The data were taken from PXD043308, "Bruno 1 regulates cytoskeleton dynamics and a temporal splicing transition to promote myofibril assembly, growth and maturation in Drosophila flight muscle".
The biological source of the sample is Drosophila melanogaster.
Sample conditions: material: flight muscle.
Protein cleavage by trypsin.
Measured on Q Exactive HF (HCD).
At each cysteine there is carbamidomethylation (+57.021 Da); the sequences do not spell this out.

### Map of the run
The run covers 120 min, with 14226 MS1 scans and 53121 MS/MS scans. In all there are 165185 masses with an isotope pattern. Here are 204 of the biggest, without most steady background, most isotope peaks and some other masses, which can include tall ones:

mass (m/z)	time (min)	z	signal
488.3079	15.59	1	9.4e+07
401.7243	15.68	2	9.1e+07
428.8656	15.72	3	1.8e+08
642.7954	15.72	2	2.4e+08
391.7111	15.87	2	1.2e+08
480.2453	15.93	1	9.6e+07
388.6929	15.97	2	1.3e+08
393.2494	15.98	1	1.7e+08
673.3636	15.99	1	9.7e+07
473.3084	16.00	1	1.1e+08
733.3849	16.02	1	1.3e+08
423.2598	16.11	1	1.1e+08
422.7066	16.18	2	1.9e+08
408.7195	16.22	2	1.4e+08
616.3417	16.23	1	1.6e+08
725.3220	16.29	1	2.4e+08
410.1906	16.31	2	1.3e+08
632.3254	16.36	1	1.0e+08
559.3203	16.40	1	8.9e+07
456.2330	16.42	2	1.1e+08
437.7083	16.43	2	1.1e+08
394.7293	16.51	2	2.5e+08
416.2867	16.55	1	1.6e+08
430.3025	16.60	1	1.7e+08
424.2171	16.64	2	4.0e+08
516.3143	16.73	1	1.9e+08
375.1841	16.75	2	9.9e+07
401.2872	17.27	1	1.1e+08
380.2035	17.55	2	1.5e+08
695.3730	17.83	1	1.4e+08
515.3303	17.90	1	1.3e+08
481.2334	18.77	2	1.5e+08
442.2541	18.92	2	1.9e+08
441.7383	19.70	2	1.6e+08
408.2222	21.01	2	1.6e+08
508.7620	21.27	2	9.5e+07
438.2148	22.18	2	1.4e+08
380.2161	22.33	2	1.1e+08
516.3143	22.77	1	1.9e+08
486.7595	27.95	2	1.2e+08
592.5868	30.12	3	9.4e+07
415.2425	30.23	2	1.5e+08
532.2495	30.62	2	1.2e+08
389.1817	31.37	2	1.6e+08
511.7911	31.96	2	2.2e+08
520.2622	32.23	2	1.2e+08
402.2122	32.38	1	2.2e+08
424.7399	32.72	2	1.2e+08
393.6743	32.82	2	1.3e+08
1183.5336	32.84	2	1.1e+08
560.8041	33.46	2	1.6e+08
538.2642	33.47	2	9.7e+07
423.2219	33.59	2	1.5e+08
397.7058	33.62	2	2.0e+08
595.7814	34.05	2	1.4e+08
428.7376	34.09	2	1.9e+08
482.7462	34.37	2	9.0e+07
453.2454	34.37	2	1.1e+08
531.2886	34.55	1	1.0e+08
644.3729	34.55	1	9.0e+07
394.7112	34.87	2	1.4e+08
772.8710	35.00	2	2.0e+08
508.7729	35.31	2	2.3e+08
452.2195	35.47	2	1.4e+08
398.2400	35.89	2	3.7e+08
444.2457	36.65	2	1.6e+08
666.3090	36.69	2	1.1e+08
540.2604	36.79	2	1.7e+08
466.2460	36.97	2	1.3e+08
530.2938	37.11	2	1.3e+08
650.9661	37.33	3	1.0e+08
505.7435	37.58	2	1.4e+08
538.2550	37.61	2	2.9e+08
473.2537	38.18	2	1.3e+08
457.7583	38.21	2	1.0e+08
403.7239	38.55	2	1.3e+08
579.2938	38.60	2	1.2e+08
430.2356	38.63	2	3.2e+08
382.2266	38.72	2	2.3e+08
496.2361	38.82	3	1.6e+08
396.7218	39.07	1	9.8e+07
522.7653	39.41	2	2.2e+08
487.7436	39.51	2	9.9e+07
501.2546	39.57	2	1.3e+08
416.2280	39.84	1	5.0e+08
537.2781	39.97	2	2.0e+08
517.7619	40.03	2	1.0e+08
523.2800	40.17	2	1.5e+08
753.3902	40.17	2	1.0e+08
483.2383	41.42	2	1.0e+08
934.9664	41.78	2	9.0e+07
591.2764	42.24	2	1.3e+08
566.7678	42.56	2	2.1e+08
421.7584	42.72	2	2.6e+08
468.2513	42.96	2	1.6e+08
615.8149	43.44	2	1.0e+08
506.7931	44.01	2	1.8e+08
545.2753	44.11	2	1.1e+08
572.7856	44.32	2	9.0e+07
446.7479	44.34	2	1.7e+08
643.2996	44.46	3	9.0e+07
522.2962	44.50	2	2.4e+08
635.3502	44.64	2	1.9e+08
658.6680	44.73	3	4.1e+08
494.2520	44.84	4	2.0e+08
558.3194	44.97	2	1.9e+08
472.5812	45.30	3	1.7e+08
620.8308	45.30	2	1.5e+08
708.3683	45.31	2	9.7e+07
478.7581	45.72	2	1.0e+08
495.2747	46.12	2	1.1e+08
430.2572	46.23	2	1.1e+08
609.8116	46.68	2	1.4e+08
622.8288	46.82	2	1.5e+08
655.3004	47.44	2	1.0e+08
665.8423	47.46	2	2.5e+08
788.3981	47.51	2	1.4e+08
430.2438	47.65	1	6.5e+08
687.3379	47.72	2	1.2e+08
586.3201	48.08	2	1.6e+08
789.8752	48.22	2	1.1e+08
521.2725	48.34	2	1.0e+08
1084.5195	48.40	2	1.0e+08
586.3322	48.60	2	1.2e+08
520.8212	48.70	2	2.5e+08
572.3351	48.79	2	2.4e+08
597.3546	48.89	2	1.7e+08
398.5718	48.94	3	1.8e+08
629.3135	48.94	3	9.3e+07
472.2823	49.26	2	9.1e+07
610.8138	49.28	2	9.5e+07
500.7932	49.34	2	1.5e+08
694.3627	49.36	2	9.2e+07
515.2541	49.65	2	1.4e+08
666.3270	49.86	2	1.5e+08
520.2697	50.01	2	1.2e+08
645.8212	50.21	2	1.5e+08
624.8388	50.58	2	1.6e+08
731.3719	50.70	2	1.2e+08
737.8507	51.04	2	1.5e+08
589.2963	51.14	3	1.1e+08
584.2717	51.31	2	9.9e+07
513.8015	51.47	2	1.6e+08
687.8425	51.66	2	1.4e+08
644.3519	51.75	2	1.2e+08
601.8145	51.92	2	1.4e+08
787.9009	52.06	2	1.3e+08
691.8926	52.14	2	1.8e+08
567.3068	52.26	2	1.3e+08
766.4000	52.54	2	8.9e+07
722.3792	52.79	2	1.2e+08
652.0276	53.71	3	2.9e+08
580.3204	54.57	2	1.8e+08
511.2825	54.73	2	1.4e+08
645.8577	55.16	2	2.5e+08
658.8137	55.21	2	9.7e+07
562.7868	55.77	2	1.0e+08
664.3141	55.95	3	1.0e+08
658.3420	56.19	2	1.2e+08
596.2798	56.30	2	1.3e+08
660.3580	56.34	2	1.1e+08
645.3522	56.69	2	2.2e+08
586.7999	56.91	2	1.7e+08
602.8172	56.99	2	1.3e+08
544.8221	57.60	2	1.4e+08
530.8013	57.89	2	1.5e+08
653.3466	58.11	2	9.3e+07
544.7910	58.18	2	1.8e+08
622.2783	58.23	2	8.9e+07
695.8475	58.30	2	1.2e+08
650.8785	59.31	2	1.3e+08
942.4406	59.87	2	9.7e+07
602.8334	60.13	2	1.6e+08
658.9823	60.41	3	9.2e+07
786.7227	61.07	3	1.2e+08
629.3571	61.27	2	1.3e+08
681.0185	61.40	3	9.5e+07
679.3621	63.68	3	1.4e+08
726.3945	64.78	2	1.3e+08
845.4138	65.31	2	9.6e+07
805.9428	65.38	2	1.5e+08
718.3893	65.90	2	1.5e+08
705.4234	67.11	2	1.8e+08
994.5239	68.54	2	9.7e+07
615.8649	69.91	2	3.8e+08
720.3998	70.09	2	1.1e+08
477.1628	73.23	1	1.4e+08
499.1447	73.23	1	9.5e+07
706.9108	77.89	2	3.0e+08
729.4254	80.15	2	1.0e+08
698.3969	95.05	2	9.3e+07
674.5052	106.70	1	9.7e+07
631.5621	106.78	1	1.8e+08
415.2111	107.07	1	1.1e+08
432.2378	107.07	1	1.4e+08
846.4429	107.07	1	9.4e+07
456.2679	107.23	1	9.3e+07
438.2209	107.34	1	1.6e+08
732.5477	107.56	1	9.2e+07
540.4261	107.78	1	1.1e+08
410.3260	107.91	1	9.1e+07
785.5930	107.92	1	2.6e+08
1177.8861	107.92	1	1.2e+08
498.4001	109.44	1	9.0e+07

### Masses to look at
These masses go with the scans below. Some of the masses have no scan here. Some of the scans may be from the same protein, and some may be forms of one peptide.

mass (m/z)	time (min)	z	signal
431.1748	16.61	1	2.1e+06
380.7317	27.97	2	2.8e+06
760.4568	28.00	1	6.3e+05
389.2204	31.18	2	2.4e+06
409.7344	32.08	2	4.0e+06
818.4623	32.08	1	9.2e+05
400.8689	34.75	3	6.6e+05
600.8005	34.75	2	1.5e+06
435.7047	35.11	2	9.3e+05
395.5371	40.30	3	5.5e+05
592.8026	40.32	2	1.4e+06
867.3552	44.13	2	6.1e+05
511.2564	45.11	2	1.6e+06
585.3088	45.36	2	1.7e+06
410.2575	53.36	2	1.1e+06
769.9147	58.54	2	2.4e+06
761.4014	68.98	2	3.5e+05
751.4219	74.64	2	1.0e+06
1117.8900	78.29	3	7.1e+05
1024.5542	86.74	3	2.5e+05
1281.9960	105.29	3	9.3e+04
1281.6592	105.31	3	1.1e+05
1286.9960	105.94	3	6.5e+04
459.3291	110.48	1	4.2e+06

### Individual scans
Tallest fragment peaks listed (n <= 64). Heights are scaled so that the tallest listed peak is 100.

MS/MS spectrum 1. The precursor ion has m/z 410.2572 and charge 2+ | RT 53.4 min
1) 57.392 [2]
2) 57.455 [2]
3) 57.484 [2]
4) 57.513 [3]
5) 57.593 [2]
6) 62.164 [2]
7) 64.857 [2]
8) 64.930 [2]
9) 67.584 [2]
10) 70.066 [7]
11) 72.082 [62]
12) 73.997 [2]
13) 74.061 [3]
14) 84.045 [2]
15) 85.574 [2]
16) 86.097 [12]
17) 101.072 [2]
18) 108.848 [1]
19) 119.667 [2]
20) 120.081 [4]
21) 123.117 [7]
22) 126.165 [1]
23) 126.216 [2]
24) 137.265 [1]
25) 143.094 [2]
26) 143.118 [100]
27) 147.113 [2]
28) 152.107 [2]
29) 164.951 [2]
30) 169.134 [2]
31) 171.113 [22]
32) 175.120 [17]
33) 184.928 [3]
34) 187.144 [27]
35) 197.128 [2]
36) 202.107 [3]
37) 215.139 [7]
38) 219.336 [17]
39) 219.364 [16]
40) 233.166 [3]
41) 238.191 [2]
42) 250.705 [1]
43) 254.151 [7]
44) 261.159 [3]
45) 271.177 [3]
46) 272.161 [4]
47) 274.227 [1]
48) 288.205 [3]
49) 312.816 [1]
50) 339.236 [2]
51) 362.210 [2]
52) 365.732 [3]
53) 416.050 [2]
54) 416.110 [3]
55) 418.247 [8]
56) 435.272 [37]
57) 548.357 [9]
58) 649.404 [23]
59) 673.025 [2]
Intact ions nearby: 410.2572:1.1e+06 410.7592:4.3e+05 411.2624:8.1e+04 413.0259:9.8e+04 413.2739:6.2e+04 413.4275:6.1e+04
Peaks accounted for:
  175.12 y1
  288.21 y2
  435.27 y3
  548.36 y4
  649.40 y5
  171.11 b2
  272.16 b3
  271.18 y2-NH3
  418.25 y3-NH3
  365.73 y6-H2O 2+
  254.15 b3-H2O
  143.12 a2
  187.14 int TI-CO
  197.13 int TI-H2O
  215.14 int TI
  233.17 int IF-CO
  261.16 int IF
  362.21 int TIF
  72.08 imm V
  74.06 imm T
  86.10 imm L/I
  120.08 imm F
Suggested sequence: AVTIFLR
Confidence: very high
Other contenders: none

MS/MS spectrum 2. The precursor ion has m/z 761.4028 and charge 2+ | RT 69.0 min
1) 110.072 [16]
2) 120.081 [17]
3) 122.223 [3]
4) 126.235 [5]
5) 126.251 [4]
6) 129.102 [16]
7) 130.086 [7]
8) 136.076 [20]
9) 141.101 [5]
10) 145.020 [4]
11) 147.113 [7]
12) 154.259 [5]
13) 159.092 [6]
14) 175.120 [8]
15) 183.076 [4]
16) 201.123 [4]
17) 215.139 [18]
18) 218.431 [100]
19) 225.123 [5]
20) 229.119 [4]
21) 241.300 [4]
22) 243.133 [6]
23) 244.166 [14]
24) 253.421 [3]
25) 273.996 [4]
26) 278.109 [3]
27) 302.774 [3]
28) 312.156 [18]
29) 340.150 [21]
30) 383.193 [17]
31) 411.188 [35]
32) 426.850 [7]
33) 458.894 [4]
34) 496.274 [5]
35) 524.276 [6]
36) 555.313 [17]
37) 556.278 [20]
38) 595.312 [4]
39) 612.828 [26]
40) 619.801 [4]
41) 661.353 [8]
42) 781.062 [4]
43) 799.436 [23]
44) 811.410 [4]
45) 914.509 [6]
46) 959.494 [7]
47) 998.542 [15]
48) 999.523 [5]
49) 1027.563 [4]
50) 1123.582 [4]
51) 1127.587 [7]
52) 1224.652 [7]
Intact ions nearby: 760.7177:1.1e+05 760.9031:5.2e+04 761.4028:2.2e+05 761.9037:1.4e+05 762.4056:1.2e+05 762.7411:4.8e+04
Peaks accounted for:
  147.11 y1
  244.17 y2
  555.31 y5
  799.44 y7
  998.54 y9
  225.12 b2
  340.15 b3
  411.19 b4
  524.28 b5
  595.31 b6
  129.10 y1-H2O
  130.09 y1-NH3
  312.16 a3
  383.19 a4
  556.28 int PFPVD
  120.08 imm F
Suggested sequence: (-17.03)-QLDAIAQPFPVDPK
Confidence: very high
Other contenders: none

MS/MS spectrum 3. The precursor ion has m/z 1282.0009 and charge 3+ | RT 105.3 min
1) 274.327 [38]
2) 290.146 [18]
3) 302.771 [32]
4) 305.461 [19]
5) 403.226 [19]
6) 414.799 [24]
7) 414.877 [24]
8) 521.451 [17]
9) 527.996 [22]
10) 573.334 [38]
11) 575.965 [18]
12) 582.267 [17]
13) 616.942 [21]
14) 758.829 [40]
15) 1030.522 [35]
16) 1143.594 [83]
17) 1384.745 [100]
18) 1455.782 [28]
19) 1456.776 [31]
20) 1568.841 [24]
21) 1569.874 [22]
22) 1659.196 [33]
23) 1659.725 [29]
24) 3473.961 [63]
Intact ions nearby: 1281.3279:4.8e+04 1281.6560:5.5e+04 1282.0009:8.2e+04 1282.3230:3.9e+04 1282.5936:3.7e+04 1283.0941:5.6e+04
Peaks accounted for:
  290.15 y2
  403.23 y3
  573.33 y5
  1030.52 y9
  1143.59 y10
  1384.75 y13
  1455.78 y14
  1568.84 y15
  1659.73 b15
  1456.78 y14 isotope
Suggested sequence: LMVQLSQSQDDEIGDGTTGVVVLAGALLEQAEGLIDR picked at isotope +3
Confidence: high
Other contenders: none

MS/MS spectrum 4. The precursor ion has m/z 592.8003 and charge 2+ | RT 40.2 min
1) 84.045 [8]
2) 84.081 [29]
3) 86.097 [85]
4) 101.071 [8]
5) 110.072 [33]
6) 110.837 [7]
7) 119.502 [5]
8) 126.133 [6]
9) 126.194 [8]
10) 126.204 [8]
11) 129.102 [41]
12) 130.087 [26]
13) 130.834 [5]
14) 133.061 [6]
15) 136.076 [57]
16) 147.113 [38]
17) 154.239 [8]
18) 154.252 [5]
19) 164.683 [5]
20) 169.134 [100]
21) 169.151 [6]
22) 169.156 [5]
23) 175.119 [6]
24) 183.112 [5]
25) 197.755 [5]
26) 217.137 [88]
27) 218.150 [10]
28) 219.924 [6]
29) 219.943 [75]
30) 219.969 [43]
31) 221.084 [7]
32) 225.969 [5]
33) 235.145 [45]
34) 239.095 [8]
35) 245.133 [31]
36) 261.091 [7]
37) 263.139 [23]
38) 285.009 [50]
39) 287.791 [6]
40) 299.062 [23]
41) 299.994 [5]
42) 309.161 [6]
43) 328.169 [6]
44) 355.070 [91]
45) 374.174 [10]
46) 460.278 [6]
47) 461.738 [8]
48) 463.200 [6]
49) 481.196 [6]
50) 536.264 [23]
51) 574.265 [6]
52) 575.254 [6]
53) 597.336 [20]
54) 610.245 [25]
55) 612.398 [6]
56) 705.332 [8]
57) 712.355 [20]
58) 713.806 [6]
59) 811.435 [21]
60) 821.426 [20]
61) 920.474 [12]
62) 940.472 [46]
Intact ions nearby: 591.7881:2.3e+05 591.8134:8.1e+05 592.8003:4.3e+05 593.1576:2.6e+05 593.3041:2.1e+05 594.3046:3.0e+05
Peaks accounted for:
  147.11 y1
  218.15 y2
  460.28 y4
  597.34 y5
  712.36 y6
  811.44 y7
  940.47 y8
  536.26 y9 2+
  245.13 b2
  374.17 b3
  129.10 y1-H2O
  130.09 y1-NH3
  461.74 y8-H2O 2+
  217.14 a2
  84.05 imm E-H2O
  84.08 imm K-NH3
  86.10 imm L/I
  110.07 imm H
Suggested sequence: LMEVDHEIAK
Confidence: very high
Other contenders: none

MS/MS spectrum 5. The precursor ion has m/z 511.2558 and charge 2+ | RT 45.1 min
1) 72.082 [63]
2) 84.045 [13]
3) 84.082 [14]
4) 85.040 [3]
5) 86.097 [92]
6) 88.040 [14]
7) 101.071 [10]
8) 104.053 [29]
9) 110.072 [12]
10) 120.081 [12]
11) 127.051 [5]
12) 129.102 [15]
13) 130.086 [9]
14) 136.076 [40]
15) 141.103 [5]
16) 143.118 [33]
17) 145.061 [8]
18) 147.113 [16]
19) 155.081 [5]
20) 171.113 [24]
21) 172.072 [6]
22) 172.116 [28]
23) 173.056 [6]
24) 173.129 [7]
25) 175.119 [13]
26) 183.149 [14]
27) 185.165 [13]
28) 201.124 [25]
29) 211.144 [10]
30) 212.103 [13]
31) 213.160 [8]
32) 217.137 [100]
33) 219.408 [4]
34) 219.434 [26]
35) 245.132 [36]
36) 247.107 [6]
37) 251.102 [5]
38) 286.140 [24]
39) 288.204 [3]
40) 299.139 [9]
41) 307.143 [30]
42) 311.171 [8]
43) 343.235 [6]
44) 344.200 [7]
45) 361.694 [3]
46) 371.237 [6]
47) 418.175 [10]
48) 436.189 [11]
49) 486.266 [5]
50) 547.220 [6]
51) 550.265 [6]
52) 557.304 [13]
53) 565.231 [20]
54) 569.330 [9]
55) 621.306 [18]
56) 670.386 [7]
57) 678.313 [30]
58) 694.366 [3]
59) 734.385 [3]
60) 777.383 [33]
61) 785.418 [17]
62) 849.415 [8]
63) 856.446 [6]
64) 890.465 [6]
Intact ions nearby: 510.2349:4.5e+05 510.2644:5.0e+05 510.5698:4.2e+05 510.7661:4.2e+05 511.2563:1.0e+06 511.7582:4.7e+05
Peaks accounted for:
  147.11 y1
  307.14 y2
  436.19 y3
  565.23 y4
  678.31 y5
  777.38 y6
  890.47 y7
  245.13 b2
  344.20 b3
  129.10 y1-H2O
  130.09 y1-NH3
  418.18 y3-H2O
  547.22 y4-H2O
  217.14 a2
  185.17 int LV-CO
  213.16 int LV
  72.08 imm V
  84.05 imm E-H2O
  84.08 imm K-NH3
  86.10 imm L/I
  104.05 imm M
Suggested sequence: MLVIEECK
Confidence: very high
Other contenders: none

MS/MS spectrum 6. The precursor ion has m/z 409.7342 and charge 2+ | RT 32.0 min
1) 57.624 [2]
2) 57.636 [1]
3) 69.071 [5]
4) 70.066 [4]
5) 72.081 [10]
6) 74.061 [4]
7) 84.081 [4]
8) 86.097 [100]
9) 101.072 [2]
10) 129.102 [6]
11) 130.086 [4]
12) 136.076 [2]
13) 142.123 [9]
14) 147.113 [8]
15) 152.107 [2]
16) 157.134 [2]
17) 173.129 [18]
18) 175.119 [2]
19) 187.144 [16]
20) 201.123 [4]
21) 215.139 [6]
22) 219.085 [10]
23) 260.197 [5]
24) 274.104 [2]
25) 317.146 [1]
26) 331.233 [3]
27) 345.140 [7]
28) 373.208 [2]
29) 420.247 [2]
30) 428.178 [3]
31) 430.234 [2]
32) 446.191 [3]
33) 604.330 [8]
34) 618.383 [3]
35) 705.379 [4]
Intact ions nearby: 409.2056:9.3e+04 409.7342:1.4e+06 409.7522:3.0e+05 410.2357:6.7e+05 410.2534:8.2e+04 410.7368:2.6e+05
Peaks accounted for:
  147.11 y1
  260.20 y2
  331.23 y3
  604.33 y6
  705.38 y7
  215.14 b2
  373.21 b4
  129.10 y1-H2O
  130.09 y1-NH3
  187.14 a2
  274.10 int GTD
  345.14 int GTDA
  74.06 imm T
  84.08 imm K-NH3
  86.10 imm L/I
Suggested sequence: ITGTDAIK
Confidence: very high
Other contenders: none

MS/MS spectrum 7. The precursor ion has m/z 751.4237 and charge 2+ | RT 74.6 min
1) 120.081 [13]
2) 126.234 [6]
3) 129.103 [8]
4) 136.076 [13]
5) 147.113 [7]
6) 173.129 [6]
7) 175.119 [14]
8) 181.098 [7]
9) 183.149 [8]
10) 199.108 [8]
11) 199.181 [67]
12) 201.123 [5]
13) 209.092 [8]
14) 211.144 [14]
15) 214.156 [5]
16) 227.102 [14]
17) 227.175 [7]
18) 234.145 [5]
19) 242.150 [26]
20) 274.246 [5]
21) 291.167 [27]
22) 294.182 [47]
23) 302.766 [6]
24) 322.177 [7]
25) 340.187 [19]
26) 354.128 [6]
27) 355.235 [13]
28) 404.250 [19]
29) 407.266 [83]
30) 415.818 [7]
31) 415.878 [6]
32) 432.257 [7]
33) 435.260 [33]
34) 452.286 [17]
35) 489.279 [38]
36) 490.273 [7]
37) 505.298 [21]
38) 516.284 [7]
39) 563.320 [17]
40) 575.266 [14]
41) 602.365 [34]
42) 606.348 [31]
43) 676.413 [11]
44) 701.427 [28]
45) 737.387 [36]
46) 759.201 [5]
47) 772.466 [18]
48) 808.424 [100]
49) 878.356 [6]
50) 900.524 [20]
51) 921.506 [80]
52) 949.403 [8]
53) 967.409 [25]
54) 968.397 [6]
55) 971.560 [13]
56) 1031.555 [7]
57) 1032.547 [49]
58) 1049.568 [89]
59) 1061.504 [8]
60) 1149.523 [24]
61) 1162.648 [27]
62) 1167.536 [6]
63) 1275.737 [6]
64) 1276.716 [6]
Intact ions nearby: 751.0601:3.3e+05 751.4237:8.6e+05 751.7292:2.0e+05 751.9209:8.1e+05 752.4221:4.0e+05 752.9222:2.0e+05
Peaks accounted for:
  147.11 y1
  234.15 y2
  291.17 y3
  404.25 y4
  505.30 y5
  606.35 y6
  737.39 y7
  808.42 y8
  921.51 y9
  1049.57 y10
  1162.65 y11
  1275.74 y12
  227.10 b2
  340.19 b3
  129.10 y1-H2O
  1031.56 y10-H2O
  1032.55 y10-NH3
  516.28 y10-H2O 2+
  209.09 b2-H2O
  322.18 b3-H2O
  435.26 b4-H2O
  563.32 b5-H2O
  199.11 a2
  183.15 int PL-CO
  199.18 int LI-CO
  211.14 int PL
  214.16 int IQ-CO
  227.18 int LI
  242.15 int IQ
  355.24 int LIQ
  452.29 int PLIQ
Suggested sequence: EPLIQIAMTTLGSK
Confidence: high
Other contenders: none
Likely co-fragmented peptide: EGADVHTDAAISLAQAVLGGTVR, 3+, precursor 751.06. Ions: y1 175.12, y4 432.26, y5 489.28, y6 602.37, y7 701.43, y8 772.47, y9 900.52, b10 967.41, y10 971.56, b12 1167.54

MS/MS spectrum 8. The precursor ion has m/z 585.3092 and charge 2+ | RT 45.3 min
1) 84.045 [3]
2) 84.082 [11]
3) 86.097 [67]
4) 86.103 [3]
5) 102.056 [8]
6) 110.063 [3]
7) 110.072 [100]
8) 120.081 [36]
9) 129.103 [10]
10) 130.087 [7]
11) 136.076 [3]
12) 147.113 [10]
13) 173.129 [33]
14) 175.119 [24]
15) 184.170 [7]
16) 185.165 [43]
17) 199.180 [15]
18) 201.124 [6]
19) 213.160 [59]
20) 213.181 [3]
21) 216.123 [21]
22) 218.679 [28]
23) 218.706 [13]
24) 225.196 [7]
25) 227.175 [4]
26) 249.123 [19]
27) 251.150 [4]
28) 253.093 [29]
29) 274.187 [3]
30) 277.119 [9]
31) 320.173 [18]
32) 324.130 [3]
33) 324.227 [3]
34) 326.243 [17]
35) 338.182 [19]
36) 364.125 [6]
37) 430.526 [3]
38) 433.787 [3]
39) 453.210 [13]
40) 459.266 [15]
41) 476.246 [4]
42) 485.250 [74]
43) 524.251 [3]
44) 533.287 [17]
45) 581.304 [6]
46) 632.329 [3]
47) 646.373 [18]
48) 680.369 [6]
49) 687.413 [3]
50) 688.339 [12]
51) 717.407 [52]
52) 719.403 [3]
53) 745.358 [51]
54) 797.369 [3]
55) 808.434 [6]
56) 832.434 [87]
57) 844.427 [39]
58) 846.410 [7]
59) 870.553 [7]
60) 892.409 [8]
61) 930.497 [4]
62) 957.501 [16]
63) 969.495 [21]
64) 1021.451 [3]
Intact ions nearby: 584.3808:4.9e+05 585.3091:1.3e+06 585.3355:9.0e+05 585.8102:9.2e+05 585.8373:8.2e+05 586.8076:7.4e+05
Peaks accounted for:
  175.12 y1
  274.19 y2
  533.29 y4
  646.37 y5
  717.41 y6
  832.43 y7
  969.50 y8
  485.25 y8 2+
  201.12 b2
  338.18 b3
  453.21 b4
  524.25 b5
  797.37 b7
  476.25 y8-H2O 2+
  320.17 b3-H2O
  173.13 a2
  251.15 int IH
  253.09 int HD
  324.13 int HDA
  86.10 imm L/I
  110.07 imm H
Suggested sequence: SIHDAICVVR
Confidence: low
Other contenders: SLHDALCVVR (low)
The sequence fits with Ile and with Leu.

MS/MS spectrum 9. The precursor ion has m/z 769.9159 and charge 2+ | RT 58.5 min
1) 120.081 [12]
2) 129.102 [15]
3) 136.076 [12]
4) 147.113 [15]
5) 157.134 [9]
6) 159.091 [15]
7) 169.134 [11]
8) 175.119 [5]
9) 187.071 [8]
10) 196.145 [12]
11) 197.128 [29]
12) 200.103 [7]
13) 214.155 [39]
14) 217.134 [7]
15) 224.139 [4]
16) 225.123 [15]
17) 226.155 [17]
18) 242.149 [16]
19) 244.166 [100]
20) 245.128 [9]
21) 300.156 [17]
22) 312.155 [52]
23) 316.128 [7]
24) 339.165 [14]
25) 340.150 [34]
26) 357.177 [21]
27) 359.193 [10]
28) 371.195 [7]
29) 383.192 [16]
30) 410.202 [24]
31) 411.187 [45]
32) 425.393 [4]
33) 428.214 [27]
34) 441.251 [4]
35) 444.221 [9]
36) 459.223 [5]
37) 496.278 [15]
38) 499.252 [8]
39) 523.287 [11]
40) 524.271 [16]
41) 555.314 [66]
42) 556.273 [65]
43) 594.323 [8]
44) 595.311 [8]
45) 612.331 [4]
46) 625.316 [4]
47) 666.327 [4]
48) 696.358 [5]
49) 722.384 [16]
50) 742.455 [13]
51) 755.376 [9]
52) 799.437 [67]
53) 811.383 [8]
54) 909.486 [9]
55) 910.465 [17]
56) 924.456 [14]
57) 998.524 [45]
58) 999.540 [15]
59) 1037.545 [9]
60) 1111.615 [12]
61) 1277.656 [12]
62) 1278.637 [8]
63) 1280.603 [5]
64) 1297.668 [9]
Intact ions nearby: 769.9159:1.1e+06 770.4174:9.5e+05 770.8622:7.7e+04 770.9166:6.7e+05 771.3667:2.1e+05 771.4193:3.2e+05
Compared with scan 2, the neutral mass is about 17.03 Da heavier. Recurring here: scan 2's y1, y2, y5, y7 and y9. Moved by the same mass: that scan's b2 to 242.15, b3 to 357.18, b4 to 428.21, b6 to 612.33.
Peaks accounted for:
  147.11 y1
  244.17 y2
  359.19 y3
  555.31 y5
  799.44 y7
  998.52 y9
  1111.62 y10
  1297.67 y12
  242.15 b2
  357.18 b3
  428.21 b4
  612.33 b6
  129.10 y1-H2O
  226.16 y2-H2O
  909.49 y8-H2O
  910.47 y8-NH3
  224.14 b2-H2O
  225.12 b2-NH3
  339.17 b3-H2O
  340.15 b3-NH3
  410.20 b4-H2O
  411.19 b4-NH3
  523.29 b5-H2O
  524.27 b5-NH3
  594.32 b6-H2O
  595.31 b6-NH3
  722.38 b7-H2O
  1277.66 b12-H2O
  1278.64 b12-NH3
  214.16 a2
  169.13 int PV-CO
  187.07 int DA
  197.13 int PV
  200.10 int AQ
  217.13 int PF-CO
  245.13 int PF
  300.16 int LDA
  312.16 int PVD
  371.20 int DAIA
  441.25 int PFPV
  444.22 int AQPF
  459.22 int FPVD
  556.27 int PFPVD
  120.08 imm F
Suggested sequence: QLDAIAQPFPVDPK
Confidence: very high
Other contenders: none

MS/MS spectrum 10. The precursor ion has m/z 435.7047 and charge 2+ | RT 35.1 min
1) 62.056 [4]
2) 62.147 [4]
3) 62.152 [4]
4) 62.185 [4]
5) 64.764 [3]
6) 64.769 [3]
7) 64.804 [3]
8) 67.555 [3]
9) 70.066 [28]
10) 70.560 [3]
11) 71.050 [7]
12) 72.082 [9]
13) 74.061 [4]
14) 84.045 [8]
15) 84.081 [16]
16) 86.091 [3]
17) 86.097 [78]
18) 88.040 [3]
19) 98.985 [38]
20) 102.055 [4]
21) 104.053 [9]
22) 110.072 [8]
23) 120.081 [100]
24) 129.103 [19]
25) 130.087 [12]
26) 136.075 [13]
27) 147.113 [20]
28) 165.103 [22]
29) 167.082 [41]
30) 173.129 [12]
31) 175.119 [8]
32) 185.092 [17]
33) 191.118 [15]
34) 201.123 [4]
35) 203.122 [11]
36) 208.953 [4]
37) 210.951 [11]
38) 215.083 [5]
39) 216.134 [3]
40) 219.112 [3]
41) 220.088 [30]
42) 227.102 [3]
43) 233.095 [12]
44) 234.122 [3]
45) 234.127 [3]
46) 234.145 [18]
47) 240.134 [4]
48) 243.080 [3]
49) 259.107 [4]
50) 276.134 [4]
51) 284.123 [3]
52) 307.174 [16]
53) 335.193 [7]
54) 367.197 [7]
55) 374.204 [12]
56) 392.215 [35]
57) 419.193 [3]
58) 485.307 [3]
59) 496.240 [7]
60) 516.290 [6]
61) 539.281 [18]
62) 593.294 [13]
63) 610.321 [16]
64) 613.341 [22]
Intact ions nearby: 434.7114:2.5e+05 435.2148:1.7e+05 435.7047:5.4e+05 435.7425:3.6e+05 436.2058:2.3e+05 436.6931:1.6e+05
Peaks accounted for:
  147.11 y1
  234.15 y2
  335.19 y3
  392.22 y4
  539.28 y5
  610.32 y6
  129.10 y1-H2O
  130.09 y1-NH3
  216.13 y2-H2O
  374.20 y4-H2O
  593.29 y6-NH3
  243.08 b2-H2O
  102.06 a1
  233.10 a2
  276.13 int AFG
  74.06 imm T
  84.05 imm E-H2O
  84.08 imm K-NH3
  104.05 imm M
  120.08 imm F
Suggested sequence: EMAFGTSK
Confidence: very high
Other contenders: none

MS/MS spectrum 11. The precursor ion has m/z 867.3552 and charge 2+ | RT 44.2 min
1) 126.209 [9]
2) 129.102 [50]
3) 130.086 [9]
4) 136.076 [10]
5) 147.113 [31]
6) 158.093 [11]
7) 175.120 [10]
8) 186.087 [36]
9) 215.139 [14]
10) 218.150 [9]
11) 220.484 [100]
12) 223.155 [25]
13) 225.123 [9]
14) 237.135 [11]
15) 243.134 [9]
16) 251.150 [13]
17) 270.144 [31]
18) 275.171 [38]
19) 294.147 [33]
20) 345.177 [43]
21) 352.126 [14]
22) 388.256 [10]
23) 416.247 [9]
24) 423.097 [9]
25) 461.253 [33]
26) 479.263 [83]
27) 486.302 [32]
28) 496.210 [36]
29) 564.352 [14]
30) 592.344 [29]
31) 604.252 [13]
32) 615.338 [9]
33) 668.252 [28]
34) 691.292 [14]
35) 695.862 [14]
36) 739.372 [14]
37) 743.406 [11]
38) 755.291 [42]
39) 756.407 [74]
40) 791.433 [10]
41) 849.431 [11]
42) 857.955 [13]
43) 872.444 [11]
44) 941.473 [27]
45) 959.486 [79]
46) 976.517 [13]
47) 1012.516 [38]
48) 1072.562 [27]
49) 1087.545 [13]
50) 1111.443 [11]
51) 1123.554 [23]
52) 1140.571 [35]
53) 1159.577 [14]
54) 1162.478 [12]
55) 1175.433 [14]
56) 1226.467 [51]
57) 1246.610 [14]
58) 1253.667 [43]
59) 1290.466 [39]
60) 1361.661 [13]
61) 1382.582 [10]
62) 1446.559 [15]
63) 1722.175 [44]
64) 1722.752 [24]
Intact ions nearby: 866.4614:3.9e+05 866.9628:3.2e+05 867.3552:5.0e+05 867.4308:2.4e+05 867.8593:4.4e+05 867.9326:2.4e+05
Peaks accounted for:
  147.11 y1
  294.15 y2
  496.21 y4
  668.25 y6
  755.29 y7
  1175.43 y10
  1290.47 y11
  1446.56 y13
  345.18 b4
  129.10 y1-H2O
  130.09 y1-NH3
  604.25 y6-CH4SO
  691.29 y7-CH4SO
  1111.44 y10-CH4SO
  1226.47 y11-CH4SO
  270.14 b3-H2O
  423.10 int DCM(+15.99)
Suggested sequence: SSLGVDCM(+15.99)LSGDSDM(+15.99)K
Confidence: very high
Other contenders: none

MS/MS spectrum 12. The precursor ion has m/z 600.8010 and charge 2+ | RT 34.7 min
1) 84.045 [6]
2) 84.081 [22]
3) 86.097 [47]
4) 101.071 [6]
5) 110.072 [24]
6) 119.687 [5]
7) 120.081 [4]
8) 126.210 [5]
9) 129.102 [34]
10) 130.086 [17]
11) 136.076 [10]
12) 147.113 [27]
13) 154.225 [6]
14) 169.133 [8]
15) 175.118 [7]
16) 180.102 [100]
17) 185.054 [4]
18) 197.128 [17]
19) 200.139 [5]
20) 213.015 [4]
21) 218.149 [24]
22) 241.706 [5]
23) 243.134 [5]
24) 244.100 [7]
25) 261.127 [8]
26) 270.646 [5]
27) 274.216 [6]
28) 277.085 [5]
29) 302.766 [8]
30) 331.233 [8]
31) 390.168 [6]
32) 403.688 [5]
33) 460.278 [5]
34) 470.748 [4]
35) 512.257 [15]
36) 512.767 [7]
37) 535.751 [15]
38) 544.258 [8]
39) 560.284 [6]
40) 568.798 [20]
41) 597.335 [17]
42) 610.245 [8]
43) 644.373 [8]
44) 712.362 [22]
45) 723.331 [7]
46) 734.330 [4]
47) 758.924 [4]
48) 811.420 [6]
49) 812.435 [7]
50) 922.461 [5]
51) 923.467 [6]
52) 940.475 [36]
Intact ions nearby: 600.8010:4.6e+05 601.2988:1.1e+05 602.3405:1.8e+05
Against scan 4, this peptide measures about 16.00 Da heavier. Recurring here: scan 4's y1, y2, y4, y5, y6, y7 and y8. Shifted by that mass, divided by the ion's charge: scan 4's b2 to 261.13, b3 to 390.17, y9 2+ to 544.26.
Peaks accounted for:
  147.11 y1
  218.15 y2
  331.23 y3
  460.28 y4
  597.34 y5
  712.36 y6
  811.42 y7
  940.48 y8
  544.26 y9 2+
  261.13 b2
  390.17 b3
  129.10 y1-H2O
  130.09 y1-NH3
  200.14 y2-H2O
  922.46 y8-H2O
  512.26 y9-CH4SO 2+
  535.75 y9-NH3 2+
  197.13 b2-CH4SO
  568.80 precursor-CH4SO 2+
  243.13 int EI
  277.09 int M(+15.99)E
  84.05 imm E-H2O
  84.08 imm K-NH3
  86.10 imm L/I
  110.07 imm H
Suggested sequence: LM(+15.99)EVDHEIAK
Confidence: very high
Other contenders: none

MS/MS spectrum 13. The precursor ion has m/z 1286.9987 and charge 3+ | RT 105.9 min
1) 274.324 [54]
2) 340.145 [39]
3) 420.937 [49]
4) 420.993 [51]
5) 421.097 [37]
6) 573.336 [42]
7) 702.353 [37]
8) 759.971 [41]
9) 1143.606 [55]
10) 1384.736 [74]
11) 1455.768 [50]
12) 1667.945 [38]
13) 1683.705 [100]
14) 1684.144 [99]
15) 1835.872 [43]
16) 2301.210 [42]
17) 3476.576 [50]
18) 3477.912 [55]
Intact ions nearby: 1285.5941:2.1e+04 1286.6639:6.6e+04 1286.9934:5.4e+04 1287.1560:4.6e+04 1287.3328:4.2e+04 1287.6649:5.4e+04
Peaks accounted for:
  573.34 y5
  1143.61 y10
  1384.74 y13
  1455.77 y14
  1667.95 y16
Suggested sequence: LM(+15.99)VQLSQSQDDEIGDGTTGVVVLAGALLEQAEGLIDR picked at isotope +2
Confidence: low
Other contenders: none

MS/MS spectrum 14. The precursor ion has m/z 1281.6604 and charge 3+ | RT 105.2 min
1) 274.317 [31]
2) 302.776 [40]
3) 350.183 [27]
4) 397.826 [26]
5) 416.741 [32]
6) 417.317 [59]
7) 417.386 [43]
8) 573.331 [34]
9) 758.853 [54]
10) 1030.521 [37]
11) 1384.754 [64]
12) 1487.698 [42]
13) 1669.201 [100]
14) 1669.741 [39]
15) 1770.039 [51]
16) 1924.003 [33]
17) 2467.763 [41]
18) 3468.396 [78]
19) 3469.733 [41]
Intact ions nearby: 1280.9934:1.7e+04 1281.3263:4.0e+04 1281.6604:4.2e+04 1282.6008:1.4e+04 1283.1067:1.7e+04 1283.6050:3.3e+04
Peaks accounted for:
  573.33 y5
  1030.52 y9
  1384.75 y13
  1487.70 b13
Suggested sequence: LMVQLSQSQDDEIGDGTTGVVVLAGALLEQAEGLIDR picked at isotope +2
Confidence: low
Other contenders: none

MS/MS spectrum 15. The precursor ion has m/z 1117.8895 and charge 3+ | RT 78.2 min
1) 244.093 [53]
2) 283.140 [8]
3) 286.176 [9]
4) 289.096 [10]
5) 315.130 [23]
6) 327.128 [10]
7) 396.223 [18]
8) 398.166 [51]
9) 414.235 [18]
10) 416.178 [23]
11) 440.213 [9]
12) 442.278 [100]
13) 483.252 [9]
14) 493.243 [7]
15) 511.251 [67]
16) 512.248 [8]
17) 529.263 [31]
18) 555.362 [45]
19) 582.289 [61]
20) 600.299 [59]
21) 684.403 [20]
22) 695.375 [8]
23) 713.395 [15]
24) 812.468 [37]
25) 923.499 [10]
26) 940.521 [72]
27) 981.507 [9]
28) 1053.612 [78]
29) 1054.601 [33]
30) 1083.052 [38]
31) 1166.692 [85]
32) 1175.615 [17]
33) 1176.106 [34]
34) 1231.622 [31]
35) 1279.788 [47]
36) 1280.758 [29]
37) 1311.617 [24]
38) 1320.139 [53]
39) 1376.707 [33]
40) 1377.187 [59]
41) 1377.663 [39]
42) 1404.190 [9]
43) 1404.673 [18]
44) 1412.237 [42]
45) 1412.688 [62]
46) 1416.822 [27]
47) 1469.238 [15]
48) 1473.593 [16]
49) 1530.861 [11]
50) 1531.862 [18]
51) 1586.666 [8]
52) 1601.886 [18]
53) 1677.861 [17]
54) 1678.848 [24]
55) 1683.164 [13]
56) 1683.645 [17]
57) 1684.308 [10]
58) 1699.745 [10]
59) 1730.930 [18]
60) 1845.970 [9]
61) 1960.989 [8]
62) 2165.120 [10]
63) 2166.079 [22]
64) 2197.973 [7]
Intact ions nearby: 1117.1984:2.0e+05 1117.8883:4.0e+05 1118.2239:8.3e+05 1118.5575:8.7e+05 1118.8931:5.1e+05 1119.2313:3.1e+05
Peaks accounted for:
  442.28 y4
  555.36 y5
  684.40 y6
  812.47 y7
  940.52 y8
  1053.61 y9
  1166.69 y10
  1279.79 y11
  1416.82 y12
  1530.86 y13
  1601.89 y14
  1730.93 y15
  1845.97 y16
  923.50 y16 2+
  1960.99 y17
  2165.12 y19
  1083.05 y19 2+
  1176.11 y20 2+
  1320.14 y22 2+
  244.09 b3
  315.13 b4
  416.18 b5
  529.26 b6
  600.30 b7
  713.40 b8
  1231.62 y21-NH3 2+
  1311.62 y22-NH3 2+
  398.17 b5-H2O
  511.25 b6-H2O
  582.29 b7-H2O
  695.38 b8-H2O
  286.18 int ATL
  289.10 int CQ
  1531.86 y13 isotope
Suggested sequence: DAGATLAICQWGFDDEANHLLLQQELPAVR
Confidence: very high
Other contenders: none

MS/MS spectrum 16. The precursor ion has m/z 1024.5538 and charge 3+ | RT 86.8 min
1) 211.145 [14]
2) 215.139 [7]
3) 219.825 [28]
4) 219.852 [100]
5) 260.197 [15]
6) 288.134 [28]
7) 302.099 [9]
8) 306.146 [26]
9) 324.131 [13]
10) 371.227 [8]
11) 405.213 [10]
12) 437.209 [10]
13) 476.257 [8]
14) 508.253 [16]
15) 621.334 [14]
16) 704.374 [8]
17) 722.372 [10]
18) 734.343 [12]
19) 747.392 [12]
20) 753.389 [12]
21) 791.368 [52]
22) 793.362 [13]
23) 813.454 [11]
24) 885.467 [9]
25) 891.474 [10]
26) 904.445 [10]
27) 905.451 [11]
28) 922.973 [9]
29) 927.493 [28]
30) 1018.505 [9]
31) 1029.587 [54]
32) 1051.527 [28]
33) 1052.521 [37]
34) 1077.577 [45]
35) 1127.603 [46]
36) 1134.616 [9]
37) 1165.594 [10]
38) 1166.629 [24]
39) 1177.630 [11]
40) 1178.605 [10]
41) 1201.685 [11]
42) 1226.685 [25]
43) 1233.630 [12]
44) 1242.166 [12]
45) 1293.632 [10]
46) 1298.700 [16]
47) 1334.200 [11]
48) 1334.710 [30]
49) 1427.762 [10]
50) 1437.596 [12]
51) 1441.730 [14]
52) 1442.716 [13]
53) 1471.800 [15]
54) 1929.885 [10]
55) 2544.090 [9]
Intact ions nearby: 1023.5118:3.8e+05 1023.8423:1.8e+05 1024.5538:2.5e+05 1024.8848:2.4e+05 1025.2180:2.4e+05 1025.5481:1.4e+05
Peaks accounted for:
  260.20 y2
  1029.59 y9
  1166.63 y10
  1077.58 y20 2+
  1177.63 y22 2+
  1334.20 y25 2+
  306.15 b3
  405.21 b4
  476.26 b5
  1242.17 b24 2+
  1298.70 b25 2+
  371.23 y3-H2O
  288.13 b3-H2O
  1233.63 b24-NH3 2+
  1334.71 y25 2+ isotope
Suggested sequence: AFSVALESIPLALAENSGLHPIETLSELK, carrying a sodium ion in place of a proton (+21.982 Da) at an undetermined site
Confidence: low
Other contenders: none

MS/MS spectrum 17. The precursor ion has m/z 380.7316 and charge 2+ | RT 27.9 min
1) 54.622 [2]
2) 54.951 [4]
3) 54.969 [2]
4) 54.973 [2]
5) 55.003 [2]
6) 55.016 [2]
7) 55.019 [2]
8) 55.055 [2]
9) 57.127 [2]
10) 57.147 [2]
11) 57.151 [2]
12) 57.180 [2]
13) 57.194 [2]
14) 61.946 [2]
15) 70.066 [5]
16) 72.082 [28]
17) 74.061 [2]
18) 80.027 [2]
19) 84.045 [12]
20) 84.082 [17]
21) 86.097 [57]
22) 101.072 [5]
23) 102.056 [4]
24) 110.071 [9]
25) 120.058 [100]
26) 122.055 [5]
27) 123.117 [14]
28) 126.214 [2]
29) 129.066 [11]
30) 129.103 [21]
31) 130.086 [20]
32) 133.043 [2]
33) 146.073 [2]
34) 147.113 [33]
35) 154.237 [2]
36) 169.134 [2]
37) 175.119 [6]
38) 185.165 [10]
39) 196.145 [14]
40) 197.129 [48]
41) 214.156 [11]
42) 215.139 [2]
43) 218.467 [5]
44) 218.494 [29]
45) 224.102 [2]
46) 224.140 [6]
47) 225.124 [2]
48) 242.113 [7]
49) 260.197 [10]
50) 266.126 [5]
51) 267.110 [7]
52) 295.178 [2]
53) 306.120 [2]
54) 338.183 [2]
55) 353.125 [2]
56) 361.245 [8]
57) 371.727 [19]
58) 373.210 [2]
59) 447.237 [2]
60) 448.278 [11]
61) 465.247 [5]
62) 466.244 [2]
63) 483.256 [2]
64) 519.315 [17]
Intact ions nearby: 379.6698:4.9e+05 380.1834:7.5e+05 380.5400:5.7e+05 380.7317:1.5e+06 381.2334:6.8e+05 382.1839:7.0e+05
Peaks accounted for:
  147.11 y1
  260.20 y2
  361.25 y3
  448.28 y4
  519.32 y5
  129.10 y1-H2O
  130.09 y1-NH3
  224.14 b2-H2O
  225.12 b2-NH3
  295.18 b3-H2O
  483.26 b5-H2O
  101.07 a1
  214.16 a2
  371.73 precursor-H2O 2+
  373.21 int IAST
  74.06 imm T
  84.05 imm Q-NH3
  84.08 imm K-NH3
  86.10 imm L/I
Suggested sequence: QIASTLK
Confidence: very high
Other contenders: none

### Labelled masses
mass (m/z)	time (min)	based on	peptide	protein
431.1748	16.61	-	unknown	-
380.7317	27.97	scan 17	QIASTLK	CCT5
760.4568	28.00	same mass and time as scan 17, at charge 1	QIASTLK	CCT5
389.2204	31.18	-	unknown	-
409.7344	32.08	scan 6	ITGTDAIK	CCT5
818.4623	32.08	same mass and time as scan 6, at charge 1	ITGTDAIK	CCT5
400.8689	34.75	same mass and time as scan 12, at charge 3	LM(+15.99)EVDHEIAK	CCT5
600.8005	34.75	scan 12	LM(+15.99)EVDHEIAK	CCT5
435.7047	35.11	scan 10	EMAFGTSK	CCT5
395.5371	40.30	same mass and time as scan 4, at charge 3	LMEVDHEIAK	CCT5
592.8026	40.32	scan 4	LMEVDHEIAK	CCT5
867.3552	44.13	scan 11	SSLGVDCM(+15.99)LSGDSDM(+15.99)K	CCT5
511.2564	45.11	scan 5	MLVIEECK	CCT5
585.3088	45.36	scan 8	SIHDAICVVR (I or L uncertain)	CCT5
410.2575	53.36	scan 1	AVTIFLR	CCT5
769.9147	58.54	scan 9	QLDAIAQPFPVDPK	CCT5
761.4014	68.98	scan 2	(-17.03)-QLDAIAQPFPVDPK	CCT5
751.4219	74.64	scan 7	EPLIQIAMTTLGSK	CCT5
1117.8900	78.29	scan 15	DAGATLAICQWGFDDEANHLLLQQELPAVR	CCT5
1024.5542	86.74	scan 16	AFSVALESIPLALAENSGLHPIETLSELK with a sodium ion in place of a proton (+21.982 Da); the site is not settled (only a guess)	CCT5, if the peptide is right
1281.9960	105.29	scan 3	LMVQLSQSQDDEIGDGTTGVVVLAGALLEQAEGLIDR picked at isotope +3	CCT5
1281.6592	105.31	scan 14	LMVQLSQSQDDEIGDGTTGVVVLAGALLEQAEGLIDR picked at isotope +2 (uncertain)	CCT5, if the peptide is right
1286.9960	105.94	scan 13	LM(+15.99)VQLSQSQDDEIGDGTTGVVVLAGALLEQAEGLIDR picked at isotope +2 (uncertain)	CCT5, if the peptide is right
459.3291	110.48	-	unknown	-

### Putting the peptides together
- Scans 1, 2, 3, 4, 5, 6, 7, 8, 9, 10, 11, 12, 15 and 17: 12 peptides of T-complex protein 1 subunit epsilon (CCT5, Q7KKI0). These scans cover residues 29-36, 44-50, 81-127, 148-161, 164-177, 295-324, 362-369, 372-379, 383-389, 402-411 and 488-503 of its 542 residues. Scans 13, 14 and 16 may belong here too.